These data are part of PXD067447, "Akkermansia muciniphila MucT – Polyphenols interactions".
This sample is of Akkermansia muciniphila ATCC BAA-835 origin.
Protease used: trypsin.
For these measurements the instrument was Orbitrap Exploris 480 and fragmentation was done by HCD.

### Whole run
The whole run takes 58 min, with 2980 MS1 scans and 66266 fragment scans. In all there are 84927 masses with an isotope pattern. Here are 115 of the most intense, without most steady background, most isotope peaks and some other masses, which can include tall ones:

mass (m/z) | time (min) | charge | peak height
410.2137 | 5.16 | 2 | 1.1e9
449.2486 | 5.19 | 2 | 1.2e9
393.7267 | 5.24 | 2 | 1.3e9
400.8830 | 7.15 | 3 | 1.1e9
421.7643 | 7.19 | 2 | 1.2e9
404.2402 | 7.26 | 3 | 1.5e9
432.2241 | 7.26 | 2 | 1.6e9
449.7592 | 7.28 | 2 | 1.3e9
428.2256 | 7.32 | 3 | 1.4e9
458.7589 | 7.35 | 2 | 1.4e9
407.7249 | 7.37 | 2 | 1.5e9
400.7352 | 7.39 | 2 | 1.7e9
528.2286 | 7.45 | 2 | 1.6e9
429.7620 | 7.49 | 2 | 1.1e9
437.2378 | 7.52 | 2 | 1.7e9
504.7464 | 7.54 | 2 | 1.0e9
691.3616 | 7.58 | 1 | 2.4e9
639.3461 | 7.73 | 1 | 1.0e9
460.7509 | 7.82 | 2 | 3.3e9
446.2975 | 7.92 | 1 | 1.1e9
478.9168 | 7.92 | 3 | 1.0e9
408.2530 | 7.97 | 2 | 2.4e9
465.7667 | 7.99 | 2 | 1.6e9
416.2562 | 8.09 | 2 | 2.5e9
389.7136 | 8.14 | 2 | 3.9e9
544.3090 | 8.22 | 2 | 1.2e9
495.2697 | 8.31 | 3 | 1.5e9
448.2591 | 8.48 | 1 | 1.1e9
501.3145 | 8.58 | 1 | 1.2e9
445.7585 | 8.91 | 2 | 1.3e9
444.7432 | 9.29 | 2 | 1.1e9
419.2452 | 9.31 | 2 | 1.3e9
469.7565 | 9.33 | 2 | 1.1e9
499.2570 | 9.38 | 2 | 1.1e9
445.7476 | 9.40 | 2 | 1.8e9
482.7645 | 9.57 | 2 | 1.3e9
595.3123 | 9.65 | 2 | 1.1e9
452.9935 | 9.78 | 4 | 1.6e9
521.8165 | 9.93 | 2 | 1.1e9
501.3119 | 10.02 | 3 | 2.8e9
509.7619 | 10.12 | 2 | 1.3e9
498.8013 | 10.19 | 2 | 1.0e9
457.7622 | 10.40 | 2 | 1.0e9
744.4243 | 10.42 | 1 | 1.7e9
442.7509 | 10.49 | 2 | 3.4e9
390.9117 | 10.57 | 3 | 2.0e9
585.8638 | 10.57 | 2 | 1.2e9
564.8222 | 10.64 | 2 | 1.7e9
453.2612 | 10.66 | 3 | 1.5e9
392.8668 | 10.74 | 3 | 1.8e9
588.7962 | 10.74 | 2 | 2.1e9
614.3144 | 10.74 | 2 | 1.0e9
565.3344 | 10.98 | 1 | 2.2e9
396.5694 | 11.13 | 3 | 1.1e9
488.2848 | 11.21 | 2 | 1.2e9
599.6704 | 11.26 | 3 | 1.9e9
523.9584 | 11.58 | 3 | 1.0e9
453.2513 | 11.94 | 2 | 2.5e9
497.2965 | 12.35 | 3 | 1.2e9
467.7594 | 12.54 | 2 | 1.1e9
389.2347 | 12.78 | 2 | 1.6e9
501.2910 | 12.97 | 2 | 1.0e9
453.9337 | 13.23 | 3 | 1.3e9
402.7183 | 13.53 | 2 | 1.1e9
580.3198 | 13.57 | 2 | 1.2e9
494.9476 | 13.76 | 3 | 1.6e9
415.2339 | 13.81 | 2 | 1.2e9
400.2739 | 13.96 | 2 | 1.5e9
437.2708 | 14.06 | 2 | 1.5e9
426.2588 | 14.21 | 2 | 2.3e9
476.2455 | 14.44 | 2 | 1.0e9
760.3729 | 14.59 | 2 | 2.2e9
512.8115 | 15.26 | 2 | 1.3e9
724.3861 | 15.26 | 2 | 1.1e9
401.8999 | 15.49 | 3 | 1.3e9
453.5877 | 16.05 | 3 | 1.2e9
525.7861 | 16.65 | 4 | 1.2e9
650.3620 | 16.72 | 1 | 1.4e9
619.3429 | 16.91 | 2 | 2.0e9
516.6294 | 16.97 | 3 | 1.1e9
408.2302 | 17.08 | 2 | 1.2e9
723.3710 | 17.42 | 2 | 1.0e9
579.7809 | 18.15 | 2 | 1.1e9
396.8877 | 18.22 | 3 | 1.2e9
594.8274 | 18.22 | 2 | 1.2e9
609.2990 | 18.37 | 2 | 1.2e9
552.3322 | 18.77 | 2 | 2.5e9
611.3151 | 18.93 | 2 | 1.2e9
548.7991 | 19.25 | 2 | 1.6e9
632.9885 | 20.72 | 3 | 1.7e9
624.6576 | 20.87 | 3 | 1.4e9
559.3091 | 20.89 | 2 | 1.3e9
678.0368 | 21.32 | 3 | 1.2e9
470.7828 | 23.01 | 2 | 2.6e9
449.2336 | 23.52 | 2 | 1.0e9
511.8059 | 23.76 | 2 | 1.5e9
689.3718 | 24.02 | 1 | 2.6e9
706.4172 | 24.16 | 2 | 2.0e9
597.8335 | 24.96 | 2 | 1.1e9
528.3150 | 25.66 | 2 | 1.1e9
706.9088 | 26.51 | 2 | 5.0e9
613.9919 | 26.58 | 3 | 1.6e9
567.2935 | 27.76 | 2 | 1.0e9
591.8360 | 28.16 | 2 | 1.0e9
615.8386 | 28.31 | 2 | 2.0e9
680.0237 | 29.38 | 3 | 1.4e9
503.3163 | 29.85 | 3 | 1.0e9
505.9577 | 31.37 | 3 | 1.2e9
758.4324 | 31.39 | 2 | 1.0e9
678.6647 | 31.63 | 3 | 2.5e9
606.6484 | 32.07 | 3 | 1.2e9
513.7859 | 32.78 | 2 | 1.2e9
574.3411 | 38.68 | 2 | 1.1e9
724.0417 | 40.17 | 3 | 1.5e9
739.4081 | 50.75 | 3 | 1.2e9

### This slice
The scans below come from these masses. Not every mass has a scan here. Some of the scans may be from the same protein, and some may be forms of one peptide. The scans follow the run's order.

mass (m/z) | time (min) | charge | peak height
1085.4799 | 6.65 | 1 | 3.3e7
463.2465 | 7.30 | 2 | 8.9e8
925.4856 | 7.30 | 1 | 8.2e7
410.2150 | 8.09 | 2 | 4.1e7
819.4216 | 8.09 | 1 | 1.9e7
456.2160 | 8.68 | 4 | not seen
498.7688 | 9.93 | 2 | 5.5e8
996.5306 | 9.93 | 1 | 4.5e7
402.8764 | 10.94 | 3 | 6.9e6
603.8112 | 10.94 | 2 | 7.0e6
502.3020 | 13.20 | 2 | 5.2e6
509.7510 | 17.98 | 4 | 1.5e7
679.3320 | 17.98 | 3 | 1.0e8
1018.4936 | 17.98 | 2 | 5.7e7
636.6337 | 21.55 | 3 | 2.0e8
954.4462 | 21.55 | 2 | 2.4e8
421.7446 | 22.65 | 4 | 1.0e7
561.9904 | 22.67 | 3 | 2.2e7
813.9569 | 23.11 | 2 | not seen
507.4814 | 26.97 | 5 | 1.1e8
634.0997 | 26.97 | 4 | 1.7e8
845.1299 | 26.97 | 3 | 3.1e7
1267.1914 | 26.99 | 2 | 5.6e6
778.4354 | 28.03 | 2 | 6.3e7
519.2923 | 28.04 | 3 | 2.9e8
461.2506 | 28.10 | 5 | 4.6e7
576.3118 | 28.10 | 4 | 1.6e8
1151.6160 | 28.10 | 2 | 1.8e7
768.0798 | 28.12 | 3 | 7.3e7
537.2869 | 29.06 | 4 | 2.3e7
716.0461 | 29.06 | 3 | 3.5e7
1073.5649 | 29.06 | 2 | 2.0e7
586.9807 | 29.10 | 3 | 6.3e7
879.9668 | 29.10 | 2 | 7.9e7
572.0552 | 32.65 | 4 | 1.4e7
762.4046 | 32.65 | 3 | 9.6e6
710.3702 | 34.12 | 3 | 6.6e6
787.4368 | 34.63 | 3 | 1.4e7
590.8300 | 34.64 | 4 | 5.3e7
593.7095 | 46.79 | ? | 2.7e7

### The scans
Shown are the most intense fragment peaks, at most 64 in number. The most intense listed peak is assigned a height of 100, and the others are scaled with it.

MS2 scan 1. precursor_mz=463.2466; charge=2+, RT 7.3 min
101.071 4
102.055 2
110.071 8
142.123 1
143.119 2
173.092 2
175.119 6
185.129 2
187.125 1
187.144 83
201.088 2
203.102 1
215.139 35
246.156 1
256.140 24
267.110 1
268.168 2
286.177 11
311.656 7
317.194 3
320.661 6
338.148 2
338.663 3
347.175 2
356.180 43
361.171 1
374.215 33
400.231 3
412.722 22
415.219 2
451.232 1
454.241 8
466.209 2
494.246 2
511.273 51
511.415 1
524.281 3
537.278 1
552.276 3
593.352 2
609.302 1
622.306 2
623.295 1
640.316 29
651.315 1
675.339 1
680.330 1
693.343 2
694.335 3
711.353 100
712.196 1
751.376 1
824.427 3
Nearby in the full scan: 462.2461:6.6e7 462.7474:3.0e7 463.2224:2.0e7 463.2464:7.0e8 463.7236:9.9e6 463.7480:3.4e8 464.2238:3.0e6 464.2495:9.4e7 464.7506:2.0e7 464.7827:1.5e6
Peptide: TLAEHGAAR
Certainty: 99%
Protein: Transcriptional regulator, DeoR family (Amuc_0468, B2UNT6)
Annotation:
E immonium	102.055
H immonium	110.071
internal-AE-28	173.092
y1	175.119
internal-LA	185.129
a2	187.144
internal-AE	201.088
b2	215.139
y2	246.156
y5^2+	256.140
internal-EH	267.110
b3-18	268.168
b3	286.177
y6-18^2+	311.656
y3	317.194
y6^2+	320.661
internal-AEH	338.148
y7-18^2+	347.175
y7^2+	356.180
y4	374.215
y8^2+	412.722
b4	415.219
internal-LAEH	451.232
parent-18^2+	454.241
y5-17	494.246
y5	511.273
a5	524.281
b5	552.276
b6	609.302
y6-18	622.306
y6-17	623.295
y6	640.316
b7	680.330
y7-18	693.343
y7	711.353
b8	751.376

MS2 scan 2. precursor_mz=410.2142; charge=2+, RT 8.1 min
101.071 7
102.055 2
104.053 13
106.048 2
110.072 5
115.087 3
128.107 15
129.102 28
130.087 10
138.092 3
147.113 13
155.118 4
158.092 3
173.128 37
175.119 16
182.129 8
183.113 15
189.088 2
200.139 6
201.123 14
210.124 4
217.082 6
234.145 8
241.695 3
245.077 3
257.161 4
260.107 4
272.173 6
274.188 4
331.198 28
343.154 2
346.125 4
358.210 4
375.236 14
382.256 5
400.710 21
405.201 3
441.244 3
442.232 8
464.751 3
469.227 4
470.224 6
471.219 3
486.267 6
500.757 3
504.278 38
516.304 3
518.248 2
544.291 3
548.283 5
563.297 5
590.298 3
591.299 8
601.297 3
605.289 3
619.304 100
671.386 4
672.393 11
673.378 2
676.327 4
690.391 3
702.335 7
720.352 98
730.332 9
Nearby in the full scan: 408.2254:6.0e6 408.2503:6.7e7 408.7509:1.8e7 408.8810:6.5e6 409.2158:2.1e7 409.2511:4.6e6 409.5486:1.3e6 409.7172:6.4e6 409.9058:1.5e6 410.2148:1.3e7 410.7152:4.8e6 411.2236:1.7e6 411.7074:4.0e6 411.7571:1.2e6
Peptide: VTDETVR
Certainty: 98%
Protein: Transcriptional regulator, DeoR family (Amuc_0468, B2UNT6)
Annotation:
E immonium	102.055
y1-17	158.092
a2	173.128
y1	175.119
b2-18	183.113
internal-TD-28	189.088
b2	201.123
internal-TD	217.082
internal-DE	245.077
y2-17	257.161
y2	274.188
internal-TDE	346.125
y3-17	358.210
y3	375.236
y4-18	486.267
y4	504.278
y5-18	601.297
y5	619.304
y6	720.352

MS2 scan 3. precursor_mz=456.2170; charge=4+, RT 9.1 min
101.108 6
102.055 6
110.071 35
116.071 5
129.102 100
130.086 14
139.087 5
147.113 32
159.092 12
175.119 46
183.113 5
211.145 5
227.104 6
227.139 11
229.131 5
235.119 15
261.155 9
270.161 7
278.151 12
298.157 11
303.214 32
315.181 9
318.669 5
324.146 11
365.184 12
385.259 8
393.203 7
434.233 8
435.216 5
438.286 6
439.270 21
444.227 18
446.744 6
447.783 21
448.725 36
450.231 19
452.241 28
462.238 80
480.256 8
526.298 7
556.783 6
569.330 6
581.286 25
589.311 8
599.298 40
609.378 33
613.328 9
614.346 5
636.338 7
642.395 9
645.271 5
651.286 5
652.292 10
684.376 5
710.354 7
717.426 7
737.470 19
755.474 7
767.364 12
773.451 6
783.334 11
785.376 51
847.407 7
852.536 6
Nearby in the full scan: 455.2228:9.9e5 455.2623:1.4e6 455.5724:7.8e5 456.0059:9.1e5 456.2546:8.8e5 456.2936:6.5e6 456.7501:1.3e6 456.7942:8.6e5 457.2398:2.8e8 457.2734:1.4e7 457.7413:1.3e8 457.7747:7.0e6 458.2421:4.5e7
Peptide: KAASAEDRDDDDSSVIK
Certainty: 60%
Protein: Uncharacterized protein (Amuc_0126, B2ULS6), if the peptide is right
Annotation:
a1	101.108
E immonium	102.055
y1-18	129.102
y1-17	130.086
y1	147.113
b2-17	183.113
b12^2+	645.271

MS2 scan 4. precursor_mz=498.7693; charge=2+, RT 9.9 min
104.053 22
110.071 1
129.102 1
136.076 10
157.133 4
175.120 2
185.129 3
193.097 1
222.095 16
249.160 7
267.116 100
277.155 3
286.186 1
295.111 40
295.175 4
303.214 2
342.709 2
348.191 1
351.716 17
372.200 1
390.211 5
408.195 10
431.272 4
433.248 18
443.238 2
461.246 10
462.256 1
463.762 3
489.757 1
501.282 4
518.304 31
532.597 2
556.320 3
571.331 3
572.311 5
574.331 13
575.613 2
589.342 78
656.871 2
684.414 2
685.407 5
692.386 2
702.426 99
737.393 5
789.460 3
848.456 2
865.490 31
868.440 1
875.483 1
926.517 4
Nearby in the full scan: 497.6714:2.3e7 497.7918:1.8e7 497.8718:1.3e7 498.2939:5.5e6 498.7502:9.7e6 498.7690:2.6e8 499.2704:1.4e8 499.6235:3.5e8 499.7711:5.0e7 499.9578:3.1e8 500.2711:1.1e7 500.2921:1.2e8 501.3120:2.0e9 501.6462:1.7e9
Peptide: MYLASQRK
Certainty: 99%
Protein: Transcriptional regulator, DeoR family (Amuc_0468, B2UNT6)
Annotation:
M immonium	104.053
y1-18	129.102
Y immonium	136.076
internal-LA-28	157.133
internal-LA	185.129
internal-YL-28	249.160
a2	267.116
internal-YL	277.155
y2-17	286.186
b2	295.111
y5^2+	295.175
y2	303.214
y6-18^2+	342.709
internal-YLA	348.191
y6^2+	351.716
internal-SQR	372.200
b3	408.195
y3	431.272
y7^2+	433.248
internal-ASQR	443.238
y4-17	501.282
y4	518.304
y5-18	571.331
y5-17	572.311
y5	589.342
y6-18	684.414
y6	702.426
y7-17	848.456
y7	865.490

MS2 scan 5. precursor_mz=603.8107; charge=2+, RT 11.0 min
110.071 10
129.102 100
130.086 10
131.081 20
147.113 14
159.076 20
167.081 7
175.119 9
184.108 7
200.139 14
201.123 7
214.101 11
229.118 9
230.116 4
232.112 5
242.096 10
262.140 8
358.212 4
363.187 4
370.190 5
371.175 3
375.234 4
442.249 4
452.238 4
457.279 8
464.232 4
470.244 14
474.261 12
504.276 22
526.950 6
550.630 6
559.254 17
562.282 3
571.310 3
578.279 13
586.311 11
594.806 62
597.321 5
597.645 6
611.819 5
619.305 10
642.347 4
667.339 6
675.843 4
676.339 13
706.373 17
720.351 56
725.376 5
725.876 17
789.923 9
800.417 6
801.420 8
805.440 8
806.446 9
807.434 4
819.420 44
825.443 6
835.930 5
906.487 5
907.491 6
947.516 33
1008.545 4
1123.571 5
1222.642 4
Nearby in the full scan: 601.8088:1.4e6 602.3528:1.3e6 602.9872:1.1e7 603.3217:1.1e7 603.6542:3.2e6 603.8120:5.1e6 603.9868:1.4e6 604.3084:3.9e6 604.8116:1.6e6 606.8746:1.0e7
Against scan 2, this peptide measures about 387.19 Da heavier. Recurring here: scan 2's y1, y3, y4, y5 and y6.
Peptide: QMKVTDETVR
Certainty: 99%
Protein: Transcriptional regulator, DeoR family (Amuc_0468, B2UNT6)
Annotation:
y1	175.119
a2	232.112
b2-18	242.096
y3-17	358.212
b3-18	370.190
b3-17	371.175
y3	375.234
b4-17	470.244
y8^2+	474.261
y4	504.276
parent-18^2+	594.806
y5	619.305
y6	720.351
y7	819.420
y8	947.516
Probable second peptide in the scan: SAAKVEVDTTVKNTTDK [z=3] - y1 147.113, b2 159.076, y2 262.140, y3 363.187, b5 457.279, y4 464.232, y5 578.279, y6 706.373, b8 800.417, y7 805.440, y8 906.487

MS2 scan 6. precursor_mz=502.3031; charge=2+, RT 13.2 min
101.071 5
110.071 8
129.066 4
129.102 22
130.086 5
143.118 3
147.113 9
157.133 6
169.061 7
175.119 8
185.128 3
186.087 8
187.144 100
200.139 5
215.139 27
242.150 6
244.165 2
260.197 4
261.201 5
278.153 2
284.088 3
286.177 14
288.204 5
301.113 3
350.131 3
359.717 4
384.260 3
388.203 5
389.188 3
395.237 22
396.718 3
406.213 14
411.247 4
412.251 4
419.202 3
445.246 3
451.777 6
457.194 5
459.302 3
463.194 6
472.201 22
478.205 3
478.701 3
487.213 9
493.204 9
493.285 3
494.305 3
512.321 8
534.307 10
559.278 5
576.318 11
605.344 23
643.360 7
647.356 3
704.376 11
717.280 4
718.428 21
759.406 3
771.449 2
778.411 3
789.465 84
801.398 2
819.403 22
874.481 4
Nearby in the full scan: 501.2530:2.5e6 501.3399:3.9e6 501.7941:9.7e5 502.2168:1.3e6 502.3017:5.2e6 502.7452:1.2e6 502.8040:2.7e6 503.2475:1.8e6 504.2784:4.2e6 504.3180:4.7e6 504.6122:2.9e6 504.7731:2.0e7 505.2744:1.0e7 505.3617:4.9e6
Peptide: TIALAKQMK
Certainty: 99%
Protein: Transcriptional regulator, DeoR family (Amuc_0468, B2UNT6)
Annotation:
Q immonium	101.071
y1-18	129.102
y1-17	130.086
y1	147.113
internal-IA-28	157.133
internal-IA	185.128
a2	187.144
internal-AK	200.139
b2	215.139
y2	278.153
b3	286.177
y6^2+	359.717
internal-ALAK	384.260
y3-18	388.203
y3-17	389.188
y7^2+	395.237
y3	406.213
y8^2+	451.777
y4	534.307
y5	605.344
y6	718.428
y7	789.465
Probable second peptide in the scan: GQDGAGIGCVK [z=2] - b2 186.087, b3 301.113, y6 576.318, y7 647.356, y8 704.376, y9 819.403

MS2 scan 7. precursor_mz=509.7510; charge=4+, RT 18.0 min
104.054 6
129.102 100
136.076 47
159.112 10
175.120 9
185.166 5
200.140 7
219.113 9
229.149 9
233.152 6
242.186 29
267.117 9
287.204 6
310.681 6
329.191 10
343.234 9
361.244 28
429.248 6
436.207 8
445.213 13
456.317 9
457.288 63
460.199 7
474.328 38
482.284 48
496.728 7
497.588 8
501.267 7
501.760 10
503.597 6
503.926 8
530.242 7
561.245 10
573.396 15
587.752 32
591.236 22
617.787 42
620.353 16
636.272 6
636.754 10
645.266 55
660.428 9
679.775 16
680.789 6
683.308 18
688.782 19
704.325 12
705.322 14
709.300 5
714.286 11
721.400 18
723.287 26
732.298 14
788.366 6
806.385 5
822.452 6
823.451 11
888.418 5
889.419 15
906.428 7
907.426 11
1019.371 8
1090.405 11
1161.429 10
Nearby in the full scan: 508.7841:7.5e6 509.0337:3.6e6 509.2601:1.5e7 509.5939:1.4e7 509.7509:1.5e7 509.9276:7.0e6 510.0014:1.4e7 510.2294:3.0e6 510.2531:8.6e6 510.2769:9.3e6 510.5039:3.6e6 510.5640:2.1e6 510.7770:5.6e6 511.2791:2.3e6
Peptide: KAASAEDRDDDDSSVIKTI
Certainty: 99%
Protein: Uncharacterized protein (Amuc_0126, B2ULS6)
Annotation:
b2	200.140
y2	233.152
y5^2+	287.204
y3-18	343.234
y3	361.244
b5	429.248
y4-18	456.317
y4	474.328
b10^2+	530.242
y5	573.396
b11^2+	587.752
b12-17^2+	636.754
b12^2+	645.266
y6	660.428
b13-18^2+	679.775
b13^2+	688.782
b14-18^2+	723.287
b14^2+	732.298
Probable second peptide in the scan: DRGMMLTTYPGRK [z=3] - y4 457.288, b4 460.199, b5 591.236, y5 620.353, b6 704.325, y6 721.400, y7 822.452

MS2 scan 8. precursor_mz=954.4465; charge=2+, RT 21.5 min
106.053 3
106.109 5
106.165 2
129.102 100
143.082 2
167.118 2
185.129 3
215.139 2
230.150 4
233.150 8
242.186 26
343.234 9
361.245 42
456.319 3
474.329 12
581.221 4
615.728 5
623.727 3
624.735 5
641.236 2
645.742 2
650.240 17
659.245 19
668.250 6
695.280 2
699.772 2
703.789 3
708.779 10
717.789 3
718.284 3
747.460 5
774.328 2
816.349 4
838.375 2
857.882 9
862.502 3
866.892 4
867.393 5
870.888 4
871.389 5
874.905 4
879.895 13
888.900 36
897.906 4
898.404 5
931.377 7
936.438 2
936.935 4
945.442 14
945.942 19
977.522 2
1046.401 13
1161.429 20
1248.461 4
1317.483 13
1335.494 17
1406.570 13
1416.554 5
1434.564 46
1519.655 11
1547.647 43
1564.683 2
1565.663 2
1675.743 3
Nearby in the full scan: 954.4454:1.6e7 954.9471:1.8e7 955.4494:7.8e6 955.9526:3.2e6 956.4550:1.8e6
Compared with scan 7, the neutral mass is about 128.10 Da lighter. Shared peaks include that scan's y2, y3 and y4. Moved by the same mass, divided by the ion's charge: that scan's b12^2+ to 581.221 (b11^2+ here), b13^2+ to 624.735 (b12^2+ here), b14^2+ to 668.250 (b13^2+ here).
Peptide: AASAEDRDDDDSSVIKTI
Certainty: 99%
Protein: Uncharacterized protein (Amuc_0126, B2ULS6)
Annotation:
b2	143.082
y2-18	215.139
internal-KT	230.150
y2	233.150
internal-IK	242.186
y3-18	343.234
y3	361.245
y4-18	456.319
y4	474.329
b11^2+	581.221
b12-18^2+	615.728
b12^2+	624.735
b13-18^2+	659.245
b13^2+	668.250
b14-18^2+	708.779
b14^2+	717.789
y7	747.460
b15^2+	774.328
b8	816.349
b16^2+	838.375
b17-18^2+	879.895
b17^2+	888.900
b9	931.377
parent-18^2+	945.442
parent-18^2+ isotope	945.942
y9	977.522
b10	1046.401
b11	1161.429
b12	1248.461
b13-18	1317.483
b13	1335.494
a14	1406.570
b14-18	1416.554
b14	1434.564
a15	1519.655
b15	1547.647
b16	1675.743

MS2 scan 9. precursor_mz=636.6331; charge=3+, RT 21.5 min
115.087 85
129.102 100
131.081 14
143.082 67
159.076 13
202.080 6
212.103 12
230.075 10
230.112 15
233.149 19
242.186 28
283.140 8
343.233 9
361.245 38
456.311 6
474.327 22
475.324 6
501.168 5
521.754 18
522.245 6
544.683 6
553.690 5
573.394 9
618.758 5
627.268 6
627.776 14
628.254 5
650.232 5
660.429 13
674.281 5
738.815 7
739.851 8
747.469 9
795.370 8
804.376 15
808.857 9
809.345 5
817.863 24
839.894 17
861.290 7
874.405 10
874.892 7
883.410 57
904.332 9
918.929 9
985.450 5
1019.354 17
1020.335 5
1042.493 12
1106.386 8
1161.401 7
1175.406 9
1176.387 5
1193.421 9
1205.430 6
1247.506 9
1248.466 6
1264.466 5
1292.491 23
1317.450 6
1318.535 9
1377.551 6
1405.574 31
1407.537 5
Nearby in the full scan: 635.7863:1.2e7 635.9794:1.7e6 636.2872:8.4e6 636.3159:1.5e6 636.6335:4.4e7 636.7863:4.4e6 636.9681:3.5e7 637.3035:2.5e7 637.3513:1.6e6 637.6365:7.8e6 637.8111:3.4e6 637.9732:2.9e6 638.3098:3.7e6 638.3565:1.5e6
Same neutral mass as scan 8, at another charge and at about the same time. Recurring here: scan 8's b2, b12, y2, y3, y4 and y7.
Peptide: AASAEDRDDDDSSVIKTI
Certainty: 99%
Protein: Uncharacterized protein (Amuc_0126, B2ULS6)
Annotation:
a2	115.087
internal-AS-28	131.081
b2	143.082
internal-AS	159.076
b3-18	212.103
b3	230.112
y2	233.149
internal-IK	242.186
b4-18	283.140
y3-18	343.233
y3	361.245
y4-18	456.311
y4	474.327
y5	573.394
y6	660.429
y13^2+	739.851
y7	747.469
y14-18^2+	795.370
y14^2+	804.376
y15^2+	839.894
y16-18^2+	874.405
y16-17^2+	874.892
y16^2+	883.410
y17^2+	918.929
b12	1248.466

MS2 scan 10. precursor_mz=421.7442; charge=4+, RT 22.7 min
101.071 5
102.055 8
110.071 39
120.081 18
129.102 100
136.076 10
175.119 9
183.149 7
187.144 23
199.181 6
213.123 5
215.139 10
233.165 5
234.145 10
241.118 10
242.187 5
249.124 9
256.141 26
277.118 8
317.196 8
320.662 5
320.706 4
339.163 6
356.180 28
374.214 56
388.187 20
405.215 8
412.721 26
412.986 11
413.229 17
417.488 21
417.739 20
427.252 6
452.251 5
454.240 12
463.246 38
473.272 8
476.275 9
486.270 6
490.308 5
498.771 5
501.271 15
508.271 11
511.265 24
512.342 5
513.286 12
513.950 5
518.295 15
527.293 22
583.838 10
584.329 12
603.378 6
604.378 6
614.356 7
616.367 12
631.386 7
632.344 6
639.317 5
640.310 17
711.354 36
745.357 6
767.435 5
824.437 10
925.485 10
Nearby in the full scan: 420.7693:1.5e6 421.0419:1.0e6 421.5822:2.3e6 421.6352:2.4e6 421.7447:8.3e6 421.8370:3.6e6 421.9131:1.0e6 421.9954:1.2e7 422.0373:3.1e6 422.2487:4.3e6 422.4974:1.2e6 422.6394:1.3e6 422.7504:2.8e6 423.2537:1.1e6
Compared with scan 1, the neutral mass is about 758.47 Da heavier. Recurring here: that scan's y3, y4, y5^2+, y6, y6^2+, y7, y7^2+ and y8^2+.
Peptide: KEFILKTLAEHGAAR
Certainty: 99%
Protein: Transcriptional regulator, DeoR family (Amuc_0468, B2UNT6)
Annotation:
E immonium	102.055
H immonium	110.071
F immonium	120.081
y1	175.119
internal-TL-28	187.144
internal-TL	215.139
b2-17	241.118
internal-LK	242.187
internal-EF-28	249.124
y5^2+	256.141
internal-EF	277.118
y3	317.196
y6^2+	320.662
y7^2+	356.180
y4	374.214
b3-17	388.187
b3	405.215
y8^2+	412.721
parent-17^4+	417.488
parent-17^4+ isotope	417.739
y12^3+	427.252
y9-18^2+	454.240
y9^2+	463.246
y13^3+	476.275
b4-17	501.271
b4	518.295
y10^2+	527.293
y11^2+	583.838
b5-17	614.356
b5	631.386
y6	640.310
y7	711.354
y8	824.437
y9	925.485

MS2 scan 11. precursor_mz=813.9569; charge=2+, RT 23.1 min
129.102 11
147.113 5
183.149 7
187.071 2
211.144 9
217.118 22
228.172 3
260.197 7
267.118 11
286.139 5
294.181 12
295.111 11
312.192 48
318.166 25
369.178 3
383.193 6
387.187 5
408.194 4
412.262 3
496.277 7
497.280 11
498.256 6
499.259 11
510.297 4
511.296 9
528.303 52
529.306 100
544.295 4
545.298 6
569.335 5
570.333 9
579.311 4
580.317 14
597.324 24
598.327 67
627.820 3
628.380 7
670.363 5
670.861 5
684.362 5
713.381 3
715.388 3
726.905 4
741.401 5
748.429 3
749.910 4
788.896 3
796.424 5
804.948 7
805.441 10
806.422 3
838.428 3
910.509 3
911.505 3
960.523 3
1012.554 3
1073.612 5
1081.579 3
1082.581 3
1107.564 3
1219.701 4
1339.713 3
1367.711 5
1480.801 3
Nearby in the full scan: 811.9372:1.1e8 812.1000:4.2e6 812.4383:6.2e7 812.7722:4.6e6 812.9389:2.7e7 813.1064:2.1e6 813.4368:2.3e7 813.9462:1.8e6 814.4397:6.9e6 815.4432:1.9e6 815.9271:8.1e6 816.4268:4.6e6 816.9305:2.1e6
Compared with scan 4, this peptide measures about 630.38 Da heavier. Shared peaks include that scan's b2 and b3. Shifted by that mass, divided by the ion's charge: that scan's y7^2+ to 748.429 (y12^2+ here).
Peptide: MYLASQRKEFILK
Certainty: 90%
Protein: Transcriptional regulator, DeoR family (Amuc_0468, B2UNT6)
Annotation:
y1-18	129.102
y1	147.113
y2	260.197
a2	267.118
b2	295.111
b3	408.194
b10^2+	627.820
b11^2+	684.362
y12^2+	748.429
parent-18^2+	804.948
parent-17^2+	805.441
b9	1107.564
a11	1339.713
b11	1367.711
b12	1480.801

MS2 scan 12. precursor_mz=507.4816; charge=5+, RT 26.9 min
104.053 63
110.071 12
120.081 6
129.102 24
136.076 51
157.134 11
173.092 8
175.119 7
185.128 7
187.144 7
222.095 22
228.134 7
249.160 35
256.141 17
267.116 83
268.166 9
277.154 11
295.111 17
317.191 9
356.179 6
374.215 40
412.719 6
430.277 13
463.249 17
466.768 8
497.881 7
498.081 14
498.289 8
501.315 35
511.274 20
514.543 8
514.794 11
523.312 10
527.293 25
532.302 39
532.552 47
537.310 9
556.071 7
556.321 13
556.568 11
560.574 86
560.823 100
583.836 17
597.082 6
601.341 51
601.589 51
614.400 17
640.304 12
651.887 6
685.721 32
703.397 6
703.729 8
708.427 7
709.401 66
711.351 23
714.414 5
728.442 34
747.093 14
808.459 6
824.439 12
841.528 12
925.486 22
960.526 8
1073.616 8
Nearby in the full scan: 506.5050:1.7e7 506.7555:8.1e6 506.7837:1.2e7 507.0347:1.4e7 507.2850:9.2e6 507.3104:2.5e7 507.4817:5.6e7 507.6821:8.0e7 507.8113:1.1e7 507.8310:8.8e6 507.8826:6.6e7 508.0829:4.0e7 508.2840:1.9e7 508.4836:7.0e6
Against scan 10, this peptide measures about 849.42 Da heavier. The peaks in common include that scan's y7, y7^2+, y8, y8^2+, y9, y9^2+, y10^2+ and y11^2+.
Peptide: MYLASQRKEFILKTLAEHGAAR
Certainty: 99%
Protein: Transcriptional regulator, DeoR family (Amuc_0468, B2UNT6)
Annotation:
M immonium	104.053
H immonium	110.071
F immonium	120.081
Y immonium	136.076
internal-LA-28	157.134
y1	175.119
internal-LA	185.128
internal-YL-28	249.160
y5^2+	256.141
a2	267.116
internal-YL	277.154
b2	295.111
y3	317.191
y7^2+	356.179
y4	374.215
y8^2+	412.719
y9^2+	463.249
y5	511.274
y10^2+	527.293
y11^2+	583.836
y18^3+	685.721
y19^3+	709.401
y7	711.351
y20^3+	747.093
y8	824.439
y9	925.486
Probable second peptide in the scan: ATINLALAAR [z=2] - b2 173.092, y4 430.277, y5 501.315, y6 614.400, y7 728.442, y8 841.528

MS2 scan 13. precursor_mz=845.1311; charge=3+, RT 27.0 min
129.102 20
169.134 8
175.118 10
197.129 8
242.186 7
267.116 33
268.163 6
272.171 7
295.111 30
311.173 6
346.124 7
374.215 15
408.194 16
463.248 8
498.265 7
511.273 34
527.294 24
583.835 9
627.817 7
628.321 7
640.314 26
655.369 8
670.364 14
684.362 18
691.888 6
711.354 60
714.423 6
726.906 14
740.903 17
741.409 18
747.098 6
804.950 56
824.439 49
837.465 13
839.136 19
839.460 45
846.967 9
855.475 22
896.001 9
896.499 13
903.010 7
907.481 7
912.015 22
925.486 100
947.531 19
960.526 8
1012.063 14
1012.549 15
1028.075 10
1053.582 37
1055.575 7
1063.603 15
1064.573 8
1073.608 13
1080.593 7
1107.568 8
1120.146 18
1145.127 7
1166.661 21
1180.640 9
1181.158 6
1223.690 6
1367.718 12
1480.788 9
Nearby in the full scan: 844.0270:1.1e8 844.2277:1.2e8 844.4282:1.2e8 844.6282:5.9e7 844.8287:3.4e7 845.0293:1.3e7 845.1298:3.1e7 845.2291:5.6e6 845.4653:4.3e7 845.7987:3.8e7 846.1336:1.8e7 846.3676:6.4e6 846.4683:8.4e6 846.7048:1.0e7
Same neutral mass as scan 12, at another charge and at about the same time. Recurring here: scan 12's y5, y7, y8, y9, y9^2+, y10^2+, y11^2+ and y20^3+.
Peptide: MYLASQRKEFILKTLAEHGAAR
Certainty: 99%
Protein: Transcriptional regulator, DeoR family (Amuc_0468, B2UNT6)
Annotation:
y1	175.118
internal-LK	242.186
a2	267.116
b2	295.111
y4	374.215
b3	408.194
y9^2+	463.248
y5	511.273
y10^2+	527.294
y11^2+	583.835
b10^2+	627.817
b10^2+ isotope	628.321
y6	640.314
b11^2+	684.362
y7	711.354
b12^2+	740.903
b12^2+ isotope	741.409
y20^3+	747.098
b13^2+	804.950
y8	824.439
parent-17^3+	839.460
b14-17^2+	846.967
b14^2+	855.475
b15-18^2+	903.010
y9-18	907.481
b15^2+	912.015
y9	925.486
b16^2+	947.531
b17^2+	1012.063
y18^2+	1028.075
y10	1053.582
y19^2+	1063.603
b18^2+	1080.593
b9	1107.568
y20^2+	1120.146
y11	1166.661
b11	1367.718
b12	1480.788

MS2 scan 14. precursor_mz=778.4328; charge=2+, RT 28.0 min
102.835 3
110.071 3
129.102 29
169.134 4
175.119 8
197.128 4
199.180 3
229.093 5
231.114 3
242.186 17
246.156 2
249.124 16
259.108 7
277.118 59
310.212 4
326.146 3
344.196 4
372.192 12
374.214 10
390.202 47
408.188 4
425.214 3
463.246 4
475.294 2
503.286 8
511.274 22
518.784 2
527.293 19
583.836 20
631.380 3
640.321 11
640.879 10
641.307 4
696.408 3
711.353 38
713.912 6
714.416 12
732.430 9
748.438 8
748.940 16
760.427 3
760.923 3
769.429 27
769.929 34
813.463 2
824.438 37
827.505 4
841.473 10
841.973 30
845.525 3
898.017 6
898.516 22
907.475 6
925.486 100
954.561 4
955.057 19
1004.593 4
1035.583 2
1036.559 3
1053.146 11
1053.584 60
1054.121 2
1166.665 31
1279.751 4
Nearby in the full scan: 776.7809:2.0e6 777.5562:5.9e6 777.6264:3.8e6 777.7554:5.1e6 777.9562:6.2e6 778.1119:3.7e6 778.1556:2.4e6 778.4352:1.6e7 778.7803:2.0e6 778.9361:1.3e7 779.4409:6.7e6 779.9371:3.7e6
Compared with scan 10, the neutral mass is about 128.10 Da lighter. Recurring here: that scan's y4, y6, y7, y8, y9, y9^2+, y10^2+ and y11^2+. Moved by the same mass: scan 10's b3 to 277.118 (b2 here), b4 to 390.202 (b3 here), b5 to 503.286 (b4 here).
Peptide: EFILKTLAEHGAAR
Certainty: 99%
Protein: Transcriptional regulator, DeoR family (Amuc_0468, B2UNT6)
Annotation:
H immonium	110.071
y1	175.119
internal-LK	242.186
y2	246.156
a2	249.124
b2-18	259.108
b2	277.118
b3-18	372.192
y4	374.214
b3	390.202
y9^2+	463.246
a4	475.294
b4	503.286
y5	511.274
y10-17^2+	518.784
y10^2+	527.293
y11^2+	583.836
b5	631.380
y6	640.321
y7	711.353
y13^2+	713.912
b6-18	714.416
b6	732.430
parent-18^2+	769.429
parent-18^2+ isotope	769.929
y8	824.438
b7-18	827.505
y9-18	907.475
y9	925.486
y10-17	1036.559
y10	1053.584
y11	1166.665
y12	1279.751

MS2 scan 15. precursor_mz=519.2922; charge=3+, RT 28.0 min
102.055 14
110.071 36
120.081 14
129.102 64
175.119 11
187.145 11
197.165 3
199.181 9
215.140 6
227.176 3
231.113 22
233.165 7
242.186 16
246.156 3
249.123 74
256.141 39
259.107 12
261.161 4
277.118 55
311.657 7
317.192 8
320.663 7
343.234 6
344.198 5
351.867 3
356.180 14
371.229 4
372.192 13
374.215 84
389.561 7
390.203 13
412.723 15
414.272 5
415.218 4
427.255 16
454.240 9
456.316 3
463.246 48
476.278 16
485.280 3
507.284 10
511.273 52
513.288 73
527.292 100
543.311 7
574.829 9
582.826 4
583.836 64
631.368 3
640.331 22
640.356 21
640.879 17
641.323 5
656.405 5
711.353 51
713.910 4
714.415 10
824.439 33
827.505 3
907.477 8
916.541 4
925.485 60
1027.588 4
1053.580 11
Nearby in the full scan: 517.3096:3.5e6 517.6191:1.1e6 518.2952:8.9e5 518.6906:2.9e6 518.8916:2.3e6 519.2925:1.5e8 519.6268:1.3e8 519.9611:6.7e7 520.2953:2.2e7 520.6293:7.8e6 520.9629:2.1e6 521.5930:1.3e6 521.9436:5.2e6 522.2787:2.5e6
Same neutral mass as scan 14, at another charge and at about the same time. Recurring here: that scan's y7, y8, y9, y9^2+, y10, y10^2+, y11^2+ and y13^2+.
Peptide: EFILKTLAEHGAAR
Certainty: 99%
Protein: Transcriptional regulator, DeoR family (Amuc_0468, B2UNT6)
Annotation:
a1	102.055
H immonium	110.071
F immonium	120.081
y1	175.119
internal-TL-28	187.145
internal-IL-28	199.181
internal-TL	215.140
internal-IL	227.176
internal-FI-28	233.165
internal-LK	242.186
y2	246.156
a2	249.123
y5^2+	256.141
b2-18	259.107
internal-FI	261.161
b2	277.118
y6-18^2+	311.657
y3	317.192
y6^2+	320.663
internal-LKT	343.234
y7^2+	356.180
b3-18	372.192
y4	374.215
y11^3+	389.561
b3	390.203
y8^2+	412.723
internal-KTLA	414.272
internal-TLAE	415.218
y12^3+	427.255
y9-18^2+	454.240
internal-ILKT	456.316
y9^2+	463.246
y13^3+	476.278
b4-18	485.280
y5	511.273
parent-18^3+	513.288
y10^2+	527.292
y11-18^2+	574.829
b10-18^2+	582.826
y11^2+	583.836
y12-18^2+	631.368
y7	711.353
y13^2+	713.910
b6-18	714.415
y8	824.439
b7-18	827.505
y9-18	907.477
y9	925.485
b9-18	1027.588
y10	1053.580

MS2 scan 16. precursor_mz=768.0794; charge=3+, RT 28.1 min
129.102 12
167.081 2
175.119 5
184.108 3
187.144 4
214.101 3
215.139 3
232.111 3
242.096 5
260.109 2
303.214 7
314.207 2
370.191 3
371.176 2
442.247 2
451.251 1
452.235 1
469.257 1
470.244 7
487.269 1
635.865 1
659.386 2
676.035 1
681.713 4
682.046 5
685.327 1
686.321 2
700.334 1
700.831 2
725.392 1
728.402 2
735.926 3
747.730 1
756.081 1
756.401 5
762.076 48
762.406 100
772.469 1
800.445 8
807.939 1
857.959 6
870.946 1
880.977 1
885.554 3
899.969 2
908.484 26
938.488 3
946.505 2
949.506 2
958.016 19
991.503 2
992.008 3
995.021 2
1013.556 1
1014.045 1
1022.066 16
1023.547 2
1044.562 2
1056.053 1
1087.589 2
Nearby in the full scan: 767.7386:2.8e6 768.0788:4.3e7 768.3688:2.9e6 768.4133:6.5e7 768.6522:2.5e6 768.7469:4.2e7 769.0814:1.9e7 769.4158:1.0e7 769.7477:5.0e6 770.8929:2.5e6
Peptide: QMKVTDETVRNDLINLEKR
Certainty: 99%
Protein: Transcriptional regulator, DeoR family (Amuc_0468, B2UNT6)
Annotation:
y1	175.119
a2	232.111
b2-18	242.096
b2	260.109
y2	303.214
b3-18	370.191
b3-17	371.176
b4-18	469.257
b4-17	470.244
b4	487.269
y10^2+	635.865
y5	659.386
y17^3+	681.713
y17^3+ isotope	682.046
b6-18	685.327
b6-17	686.321
b12-18^2+	700.334
b12-17^2+	700.831
y18^3+	725.392
y12^2+	735.926
parent-18^3+	762.076
parent-17^3+	762.406
y6	772.469
y13^2+	800.445
y14^2+	857.959
y7	885.554
y15-17^2+	899.969
y15^2+	908.484
y16-17^2+	949.506
y16^2+	958.016
b17-18^2+	991.503
b17-17^2+	992.008
y17-17^2+	1013.556
y17^2+	1022.066
b18-17^2+	1056.053
y18^2+	1087.589

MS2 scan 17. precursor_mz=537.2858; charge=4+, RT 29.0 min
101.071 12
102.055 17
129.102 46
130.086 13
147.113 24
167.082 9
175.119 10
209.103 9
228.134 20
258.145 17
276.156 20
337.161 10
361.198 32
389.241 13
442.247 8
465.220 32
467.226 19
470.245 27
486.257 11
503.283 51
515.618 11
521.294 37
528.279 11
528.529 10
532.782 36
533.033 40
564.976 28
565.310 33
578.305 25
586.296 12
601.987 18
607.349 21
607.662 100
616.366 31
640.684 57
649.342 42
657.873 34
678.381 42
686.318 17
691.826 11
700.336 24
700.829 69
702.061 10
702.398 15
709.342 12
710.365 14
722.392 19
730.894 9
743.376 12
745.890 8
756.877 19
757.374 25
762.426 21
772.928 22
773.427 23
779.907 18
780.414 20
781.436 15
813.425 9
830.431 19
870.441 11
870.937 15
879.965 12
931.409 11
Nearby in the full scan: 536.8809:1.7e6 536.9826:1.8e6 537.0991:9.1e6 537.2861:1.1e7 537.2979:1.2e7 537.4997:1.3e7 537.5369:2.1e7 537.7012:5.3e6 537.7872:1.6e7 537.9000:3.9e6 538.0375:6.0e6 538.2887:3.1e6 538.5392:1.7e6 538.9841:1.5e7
Against scan 16, this peptide measures about 156.10 Da lighter. Shifted by that mass, divided by the ion's charge: scan 16's y2 to 147.113 (y1 here), y5 to 503.283 (y4 here), y6 to 616.366 (y5 here), y12^2+ to 657.873 (y11^2+ here), y13^2+ to 722.392 (y12^2+ here).
Peptide: QMKVTDETVRNDLINLEK
Certainty: 99%
Protein: Transcriptional regulator, DeoR family (Amuc_0468, B2UNT6)
Annotation:
a1	101.071
E immonium	102.055
y1-18	129.102
y1-17	130.086
y1	147.113
internal-IN	228.134
y2-18	258.145
y2	276.156
y3	389.241
b8^2+	467.226
b4-17	470.245
y4-17	486.257
y4	503.283
parent-18^4+	532.782
parent-17^4+	533.033
b10-17^2+	586.296
y10^2+	607.349
y5	616.366
y11^2+	657.873
b6-17	686.318
b12-18^2+	700.336
b12-17^2+	700.829
b12^2+	709.342
y12^2+	722.392
b13-18^2+	756.877
b13-17^2+	757.374
y13^2+	779.907
y13^2+ isotope	780.414
b14-18^2+	813.425
y14^2+	830.431
b15-18^2+	870.441
b15-17^2+	870.937
y15^2+	879.965
Probable second peptide in the scan: AHQQLALVQMPQGRPVRIPAEWR [z=5] - y1 175.119, b2 209.103, b3 337.161, y2 361.198, b4 465.220, b5 578.305, b6 649.342, b7 762.426

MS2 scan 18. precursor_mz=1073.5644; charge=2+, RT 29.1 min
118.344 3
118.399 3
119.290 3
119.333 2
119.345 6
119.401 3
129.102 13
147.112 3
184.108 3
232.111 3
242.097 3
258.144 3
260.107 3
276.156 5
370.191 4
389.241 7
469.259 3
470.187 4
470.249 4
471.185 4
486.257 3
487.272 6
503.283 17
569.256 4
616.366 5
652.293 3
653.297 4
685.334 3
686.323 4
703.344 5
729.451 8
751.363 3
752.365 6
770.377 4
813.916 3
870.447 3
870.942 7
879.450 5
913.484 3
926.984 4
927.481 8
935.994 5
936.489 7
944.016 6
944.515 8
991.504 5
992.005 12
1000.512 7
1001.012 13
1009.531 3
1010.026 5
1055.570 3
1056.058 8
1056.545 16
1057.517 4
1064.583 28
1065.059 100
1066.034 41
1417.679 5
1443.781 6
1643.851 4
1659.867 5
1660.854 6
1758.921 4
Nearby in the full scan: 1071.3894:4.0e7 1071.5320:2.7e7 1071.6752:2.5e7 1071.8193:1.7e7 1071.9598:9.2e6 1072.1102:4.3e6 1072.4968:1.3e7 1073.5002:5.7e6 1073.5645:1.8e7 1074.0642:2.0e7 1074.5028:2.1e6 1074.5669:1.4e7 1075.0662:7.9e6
Same neutral mass as scan 17, in a different charge state and at about the same time. Recurring here: that scan's y1, y2, y3, y4 and y5.
Peptide: QMKVTDETVRNDLINLEK
Certainty: 99%
Protein: Transcriptional regulator, DeoR family (Amuc_0468, B2UNT6)
Annotation:
y1-18	129.102
y1	147.112
a2	232.111
b2-18	242.097
y2-18	258.144
b2	260.107
y2	276.156
b3-18	370.191
y3	389.241
b4-18	469.259
b4-17	470.249
y4-17	486.257
b4	487.272
y4	503.283
y5	616.366
b6-18	685.334
b6-17	686.323
b6	703.344
y6	729.451
b14-17^2+	813.916
b15-18^2+	870.447
b15-17^2+	870.942
b15^2+	879.450
b16-18^2+	926.984
b16-17^2+	927.481
b16^2+	935.994
b16^2+ isotope	936.489
y16^2+	944.016
y16^2+ isotope	944.515
b17-18^2+	991.504
b17-17^2+	992.005
b17^2+	1000.512
y17-17^2+	1001.012
y17^2+	1009.531
y17^2+ isotope	1010.026
parent-17^2+	1065.059
b12	1417.679
y12	1443.781
b14	1643.851
y14	1659.867
y15	1758.921

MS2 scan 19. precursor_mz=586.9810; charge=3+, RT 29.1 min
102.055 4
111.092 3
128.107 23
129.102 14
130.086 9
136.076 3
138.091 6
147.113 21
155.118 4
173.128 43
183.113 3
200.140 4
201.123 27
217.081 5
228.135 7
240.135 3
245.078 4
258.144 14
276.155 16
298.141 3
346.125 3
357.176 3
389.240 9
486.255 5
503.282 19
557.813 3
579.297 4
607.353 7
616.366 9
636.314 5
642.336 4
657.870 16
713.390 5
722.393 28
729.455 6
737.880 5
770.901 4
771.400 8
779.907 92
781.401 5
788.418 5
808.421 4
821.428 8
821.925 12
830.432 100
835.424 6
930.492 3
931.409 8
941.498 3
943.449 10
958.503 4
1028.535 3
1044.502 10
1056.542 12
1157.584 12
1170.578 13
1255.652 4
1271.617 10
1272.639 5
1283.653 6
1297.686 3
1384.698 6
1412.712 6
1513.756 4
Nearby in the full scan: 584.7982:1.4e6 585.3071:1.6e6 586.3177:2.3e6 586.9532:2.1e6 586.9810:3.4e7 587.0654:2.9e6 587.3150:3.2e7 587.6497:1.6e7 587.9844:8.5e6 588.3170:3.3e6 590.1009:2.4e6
Compared with scan 17, the neutral mass is about 387.19 Da lighter. Recurring here: scan 17's y3, y4, y5, y10^2+, y11^2+, y12^2+, y13^2+ and y14^2+.
Peptide: VTDETVRNDLINLEK
Certainty: 99%
Protein: Transcriptional regulator, DeoR family (Amuc_0468, B2UNT6)
Annotation:
E immonium	102.055
y1-18	129.102
y1-17	130.086
y1	147.113
a2	173.128
b2-18	183.113
internal-IN-28	200.140
b2	201.123
internal-TD	217.081
internal-IN	228.135
internal-DE	245.078
y2-18	258.144
y2	276.155
b3-18	298.141
internal-TDE	346.125
internal-NLE	357.176
y3	389.240
y4-17	486.255
y4	503.282
y9^2+	557.813
y10^2+	607.353
y5	616.366
y11^2+	657.870
y12-18^2+	713.390
y12^2+	722.393
y6	729.455
y13-18^2+	770.901
y13-17^2+	771.400
y13^2+	779.907
y14-18^2+	821.428
y14-17^2+	821.925
y14^2+	830.432
y8-17	941.498

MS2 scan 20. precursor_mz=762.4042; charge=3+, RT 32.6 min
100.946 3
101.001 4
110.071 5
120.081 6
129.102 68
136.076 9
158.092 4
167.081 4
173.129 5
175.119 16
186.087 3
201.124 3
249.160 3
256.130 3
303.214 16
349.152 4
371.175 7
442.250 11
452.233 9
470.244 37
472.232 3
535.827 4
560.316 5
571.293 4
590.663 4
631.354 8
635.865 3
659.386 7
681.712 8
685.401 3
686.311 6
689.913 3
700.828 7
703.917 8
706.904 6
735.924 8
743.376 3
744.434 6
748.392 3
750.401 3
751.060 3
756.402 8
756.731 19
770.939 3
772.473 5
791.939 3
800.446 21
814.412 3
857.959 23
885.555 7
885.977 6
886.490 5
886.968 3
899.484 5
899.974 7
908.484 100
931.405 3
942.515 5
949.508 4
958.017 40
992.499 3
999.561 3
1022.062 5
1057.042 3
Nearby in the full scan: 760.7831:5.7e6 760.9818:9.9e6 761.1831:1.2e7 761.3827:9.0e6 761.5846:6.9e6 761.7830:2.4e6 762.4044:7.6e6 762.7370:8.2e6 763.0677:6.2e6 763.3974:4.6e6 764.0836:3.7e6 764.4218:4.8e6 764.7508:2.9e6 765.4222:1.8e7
Relative to scan 16, this peptide measures about 17.03 Da lighter. Shared peaks include scan 16's y10^2+, y12^2+, y13^2+, y14^2+, y15^2+, y16^2+, y17^2+ and y17^3+. Moved by the same mass: scan 16's b4 to 470.244.
Peptide: [Gln->pyro-Glu]-QMKVTDETVRNDLINLEKR
Certainty: 99%
Protein: Transcriptional regulator, DeoR family (Amuc_0468, B2UNT6)
Annotation:
y1-17	158.092
internal-VT-28	173.129
y1	175.119
internal-VT	201.124
y2	303.214
b3	371.175
a4	442.250
b4-18	452.233
b4	470.244
b5	571.293
y10^2+	635.865
y5	659.386
y17^3+	681.712
y11^2+	685.401
b12^2+	700.828
y12^2+	735.924
parent-18^3+	756.402
parent-17^3+	756.731
y6	772.473
y13-17^2+	791.939
y13^2+	800.446
y14^2+	857.959
y7	885.555
y15-18^2+	899.484
y15-17^2+	899.974
y15^2+	908.484
y16-17^2+	949.508
y16^2+	958.017
y17^2+	1022.062

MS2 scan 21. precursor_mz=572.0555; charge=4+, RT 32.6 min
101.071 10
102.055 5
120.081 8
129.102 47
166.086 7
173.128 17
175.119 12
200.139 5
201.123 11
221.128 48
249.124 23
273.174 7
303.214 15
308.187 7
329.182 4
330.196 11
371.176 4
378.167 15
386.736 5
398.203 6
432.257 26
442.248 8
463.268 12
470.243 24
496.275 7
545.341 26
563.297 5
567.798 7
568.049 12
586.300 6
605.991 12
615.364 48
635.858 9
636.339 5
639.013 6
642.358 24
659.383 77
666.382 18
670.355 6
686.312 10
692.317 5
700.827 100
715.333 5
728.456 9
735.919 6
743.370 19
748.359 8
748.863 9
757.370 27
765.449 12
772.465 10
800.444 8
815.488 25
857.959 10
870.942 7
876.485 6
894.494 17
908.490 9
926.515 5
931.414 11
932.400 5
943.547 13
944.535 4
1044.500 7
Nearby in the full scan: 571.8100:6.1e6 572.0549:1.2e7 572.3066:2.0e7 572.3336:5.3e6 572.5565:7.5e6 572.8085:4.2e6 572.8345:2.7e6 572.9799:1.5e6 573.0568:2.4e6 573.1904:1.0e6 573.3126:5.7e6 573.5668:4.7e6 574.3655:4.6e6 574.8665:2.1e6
Same neutral mass as scan 20, at another charge and at about the same time. The peaks in common include that scan's y1, y2, y5, y6, y12^2+, y13^2+, y14^2+ and y15^2+.
Peptide: [Gln->pyro-Glu]-QMKVTDETVRNDLINLEKR
Certainty: 99%
Protein: Transcriptional regulator, DeoR family (Amuc_0468, B2UNT6)
Annotation:
Q immonium	101.071
E immonium	102.055
internal-VT-28	173.128
y1	175.119
internal-VT	201.123
y4^2+	273.174
y2	303.214
y5^2+	330.196
b3	371.176
y6^2+	386.736
y3	432.257
a4	442.248
b4	470.243
y4	545.341
parent-17^4+	567.798
parent-17^4+ isotope	568.049
y15^3+	605.991
y16^3+	639.013
y5-17	642.358
y5	659.383
b6	686.312
b12-17^2+	692.317
b12^2+	700.827
y12^2+	735.919
b13-18^2+	748.359
b13-17^2+	748.863
b13^2+	757.370
y6	772.465
y13^2+	800.444
y14^2+	857.959
b15^2+	870.942
y15^2+	908.490

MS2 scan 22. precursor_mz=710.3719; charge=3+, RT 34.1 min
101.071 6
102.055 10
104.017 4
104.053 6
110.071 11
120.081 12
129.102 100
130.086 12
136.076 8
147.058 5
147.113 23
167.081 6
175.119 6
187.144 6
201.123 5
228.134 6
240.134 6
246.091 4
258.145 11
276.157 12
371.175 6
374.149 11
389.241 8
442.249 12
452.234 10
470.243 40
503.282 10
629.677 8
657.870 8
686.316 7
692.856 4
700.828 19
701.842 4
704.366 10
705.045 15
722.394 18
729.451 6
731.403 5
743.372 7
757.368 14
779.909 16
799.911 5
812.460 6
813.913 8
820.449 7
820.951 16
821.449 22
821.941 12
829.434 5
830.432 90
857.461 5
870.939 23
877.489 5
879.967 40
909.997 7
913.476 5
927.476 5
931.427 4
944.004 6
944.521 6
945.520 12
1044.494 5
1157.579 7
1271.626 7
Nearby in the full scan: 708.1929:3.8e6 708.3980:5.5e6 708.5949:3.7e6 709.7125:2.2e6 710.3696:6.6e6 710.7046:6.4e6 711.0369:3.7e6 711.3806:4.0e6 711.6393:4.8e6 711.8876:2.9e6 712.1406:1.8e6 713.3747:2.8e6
Compared with scan 17, the neutral mass is about 17.02 Da lighter. Shared peaks include scan 17's y2, y3, y4, y11^2+, y12^2+, y13^2+, y14^2+ and y15^2+. Moved by the same mass, divided by the ion's charge: that scan's b12^2+ to 700.828.
Peptide: [Gln->pyro-Glu]-QMKVTDETVRNDLINLEK
Certainty: 99%
Protein: Transcriptional regulator, DeoR family (Amuc_0468, B2UNT6)
Annotation:
Q immonium	101.071
E immonium	102.055
M immonium	104.053
y1-18	129.102
y1-17	130.086
y1	147.113
internal-VT	201.123
internal-IN	228.134
y2-18	258.145
y2	276.157
b3	371.175
y3	389.241
a4	442.249
b4-18	452.234
b4	470.243
y4	503.282
y16^3+	629.677
y11^2+	657.870
b6	686.316
b12^2+	700.828
parent-18^3+	704.366
y12^2+	722.394
y6	729.451
b13^2+	757.368
y13^2+	779.909
b14^2+	813.913
y14^2+	830.432
b15^2+	870.939
y15^2+	879.967
b16^2+	927.476
y16^2+	944.004

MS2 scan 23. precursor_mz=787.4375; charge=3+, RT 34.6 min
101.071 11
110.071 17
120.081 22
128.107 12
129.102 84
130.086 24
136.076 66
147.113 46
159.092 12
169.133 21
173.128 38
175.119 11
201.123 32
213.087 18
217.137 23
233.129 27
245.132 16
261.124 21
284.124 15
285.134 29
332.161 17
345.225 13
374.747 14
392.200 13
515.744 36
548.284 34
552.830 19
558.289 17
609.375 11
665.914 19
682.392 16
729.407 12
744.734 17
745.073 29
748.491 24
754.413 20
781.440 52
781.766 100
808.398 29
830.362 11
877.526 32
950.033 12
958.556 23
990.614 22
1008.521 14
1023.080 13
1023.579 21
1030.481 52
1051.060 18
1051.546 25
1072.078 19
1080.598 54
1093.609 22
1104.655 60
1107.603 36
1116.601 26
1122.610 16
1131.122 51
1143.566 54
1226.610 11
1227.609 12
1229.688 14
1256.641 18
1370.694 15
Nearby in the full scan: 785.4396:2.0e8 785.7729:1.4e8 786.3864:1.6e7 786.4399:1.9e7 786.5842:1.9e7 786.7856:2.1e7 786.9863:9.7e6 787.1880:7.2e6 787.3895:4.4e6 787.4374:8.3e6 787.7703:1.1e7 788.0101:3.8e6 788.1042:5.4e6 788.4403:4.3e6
Against scan 19, this peptide measures about 601.37 Da heavier. Shared peaks include that scan's b2 and y1. Shifted by that mass, divided by the ion's charge: that scan's y2 to 877.526 (y7 here), y3 to 990.614 (y8 here), y4 to 1104.655 (y9 here), y11^2+ to 958.556 (y16^2+ here), y12^2+ to 1023.080 (y17^2+ here).
Peptide: VTDETVRNDLINLEKRGFLK
Certainty: 99%
Protein: Transcriptional regulator, DeoR family (Amuc_0468, B2UNT6)
Annotation:
F immonium	120.081
y1-18	129.102
y1-17	130.086
y1	147.113
a2	173.128
b2	201.123
y6^2+	374.747
b7-18^2+	392.200
b9^2+	515.744
y9^2+	552.830
y10^2+	609.375
y11^2+	665.914
y17^3+	682.392
y6	748.491
y19^3+	754.413
parent-18^3+	781.440
parent-17^3+	781.766
y7	877.526
y16-17^2+	950.033
y16^2+	958.556
y8	990.614
y17^2+	1023.080
y17^2+ isotope	1023.579
b9	1030.481
b18^2+	1051.060
y18-17^2+	1072.078
y18^2+	1080.598
y9	1104.655
b19^2+	1107.603
y19-17^2+	1122.610
y19^2+	1131.122
b10	1143.566
b11	1256.641
b12	1370.694

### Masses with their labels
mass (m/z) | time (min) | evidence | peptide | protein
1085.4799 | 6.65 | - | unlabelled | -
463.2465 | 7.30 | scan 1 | TLAEHGAAR | Transcriptional regulator, DeoR family (B2UNT6)
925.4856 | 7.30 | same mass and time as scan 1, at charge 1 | TLAEHGAAR | Transcriptional regulator, DeoR family (B2UNT6)
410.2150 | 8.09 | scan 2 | VTDETVR | Transcriptional regulator, DeoR family (B2UNT6)
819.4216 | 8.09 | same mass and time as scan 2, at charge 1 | VTDETVR | Transcriptional regulator, DeoR family (B2UNT6)
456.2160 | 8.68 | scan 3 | KAASAEDRDDDDSSVIK (uncertain) | Uncharacterized protein (B2ULS6), if the peptide is right
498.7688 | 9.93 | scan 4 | MYLASQRK | Transcriptional regulator, DeoR family (B2UNT6)
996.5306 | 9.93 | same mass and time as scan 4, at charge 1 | MYLASQRK | Transcriptional regulator, DeoR family (B2UNT6)
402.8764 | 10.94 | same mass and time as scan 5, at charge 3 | QMKVTDETVR | Transcriptional regulator, DeoR family (B2UNT6)
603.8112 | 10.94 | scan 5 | QMKVTDETVR | Transcriptional regulator, DeoR family (B2UNT6)
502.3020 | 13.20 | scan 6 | TIALAKQMK | Transcriptional regulator, DeoR family (B2UNT6)
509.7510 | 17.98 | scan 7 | KAASAEDRDDDDSSVIKTI | Uncharacterized protein (B2ULS6)
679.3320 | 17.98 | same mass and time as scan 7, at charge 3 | KAASAEDRDDDDSSVIKTI | Uncharacterized protein (B2ULS6)
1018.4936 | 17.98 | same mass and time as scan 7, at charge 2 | KAASAEDRDDDDSSVIKTI | Uncharacterized protein (B2ULS6)
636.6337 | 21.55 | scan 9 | AASAEDRDDDDSSVIKTI | Uncharacterized protein (B2ULS6)
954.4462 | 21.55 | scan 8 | AASAEDRDDDDSSVIKTI | Uncharacterized protein (B2ULS6)
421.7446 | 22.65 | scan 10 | KEFILKTLAEHGAAR | Transcriptional regulator, DeoR family (B2UNT6)
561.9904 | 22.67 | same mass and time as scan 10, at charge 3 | KEFILKTLAEHGAAR | Transcriptional regulator, DeoR family (B2UNT6)
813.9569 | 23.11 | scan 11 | MYLASQRKEFILK | Transcriptional regulator, DeoR family (B2UNT6)
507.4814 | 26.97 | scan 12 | MYLASQRKEFILKTLAEHGAAR | Transcriptional regulator, DeoR family (B2UNT6)
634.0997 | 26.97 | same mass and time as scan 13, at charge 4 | MYLASQRKEFILKTLAEHGAAR | Transcriptional regulator, DeoR family (B2UNT6)
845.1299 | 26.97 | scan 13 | MYLASQRKEFILKTLAEHGAAR | Transcriptional regulator, DeoR family (B2UNT6)
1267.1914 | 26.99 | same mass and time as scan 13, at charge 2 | MYLASQRKEFILKTLAEHGAAR | Transcriptional regulator, DeoR family (B2UNT6)
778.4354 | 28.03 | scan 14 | EFILKTLAEHGAAR | Transcriptional regulator, DeoR family (B2UNT6)
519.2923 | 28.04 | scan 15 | EFILKTLAEHGAAR | Transcriptional regulator, DeoR family (B2UNT6)
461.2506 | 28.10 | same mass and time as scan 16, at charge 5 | QMKVTDETVRNDLINLEKR | Transcriptional regulator, DeoR family (B2UNT6)
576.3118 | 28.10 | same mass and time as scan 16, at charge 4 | QMKVTDETVRNDLINLEKR | Transcriptional regulator, DeoR family (B2UNT6)
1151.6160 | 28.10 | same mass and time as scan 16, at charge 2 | QMKVTDETVRNDLINLEKR | Transcriptional regulator, DeoR family (B2UNT6)
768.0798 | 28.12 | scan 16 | QMKVTDETVRNDLINLEKR | Transcriptional regulator, DeoR family (B2UNT6)
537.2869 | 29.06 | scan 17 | QMKVTDETVRNDLINLEK | Transcriptional regulator, DeoR family (B2UNT6)
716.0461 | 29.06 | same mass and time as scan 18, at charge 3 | QMKVTDETVRNDLINLEK | Transcriptional regulator, DeoR family (B2UNT6)
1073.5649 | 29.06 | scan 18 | QMKVTDETVRNDLINLEK | Transcriptional regulator, DeoR family (B2UNT6)
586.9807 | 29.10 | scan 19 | VTDETVRNDLINLEK | Transcriptional regulator, DeoR family (B2UNT6)
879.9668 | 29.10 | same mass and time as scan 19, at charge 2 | VTDETVRNDLINLEK | Transcriptional regulator, DeoR family (B2UNT6)
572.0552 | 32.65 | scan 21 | [Gln->pyro-Glu]-QMKVTDETVRNDLINLEKR | Transcriptional regulator, DeoR family (B2UNT6)
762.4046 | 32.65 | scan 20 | [Gln->pyro-Glu]-QMKVTDETVRNDLINLEKR | Transcriptional regulator, DeoR family (B2UNT6)
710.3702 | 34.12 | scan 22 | [Gln->pyro-Glu]-QMKVTDETVRNDLINLEK | Transcriptional regulator, DeoR family (B2UNT6)
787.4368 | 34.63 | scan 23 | VTDETVRNDLINLEKRGFLK | Transcriptional regulator, DeoR family (B2UNT6)
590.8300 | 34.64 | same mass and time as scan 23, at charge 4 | VTDETVRNDLINLEKRGFLK | Transcriptional regulator, DeoR family (B2UNT6)
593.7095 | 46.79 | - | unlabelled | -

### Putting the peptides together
- Scans 1, 2, 4, 5, 6, 10, 11, 12, 13, 14, 15, 16, 17, 18, 19, 20, 21, 22 and 23: 13 peptides of Transcriptional regulator, DeoR family (Amuc_0468, B2UNT6). These scans cover residues 1-51 of its 249 residues.
- Scans 7, 8 and 9: 2 peptides of Uncharacterized protein (Amuc_0126, B2ULS6). These scans cover residues 751-769 of its 769 residues. Scan 3 may belong here too.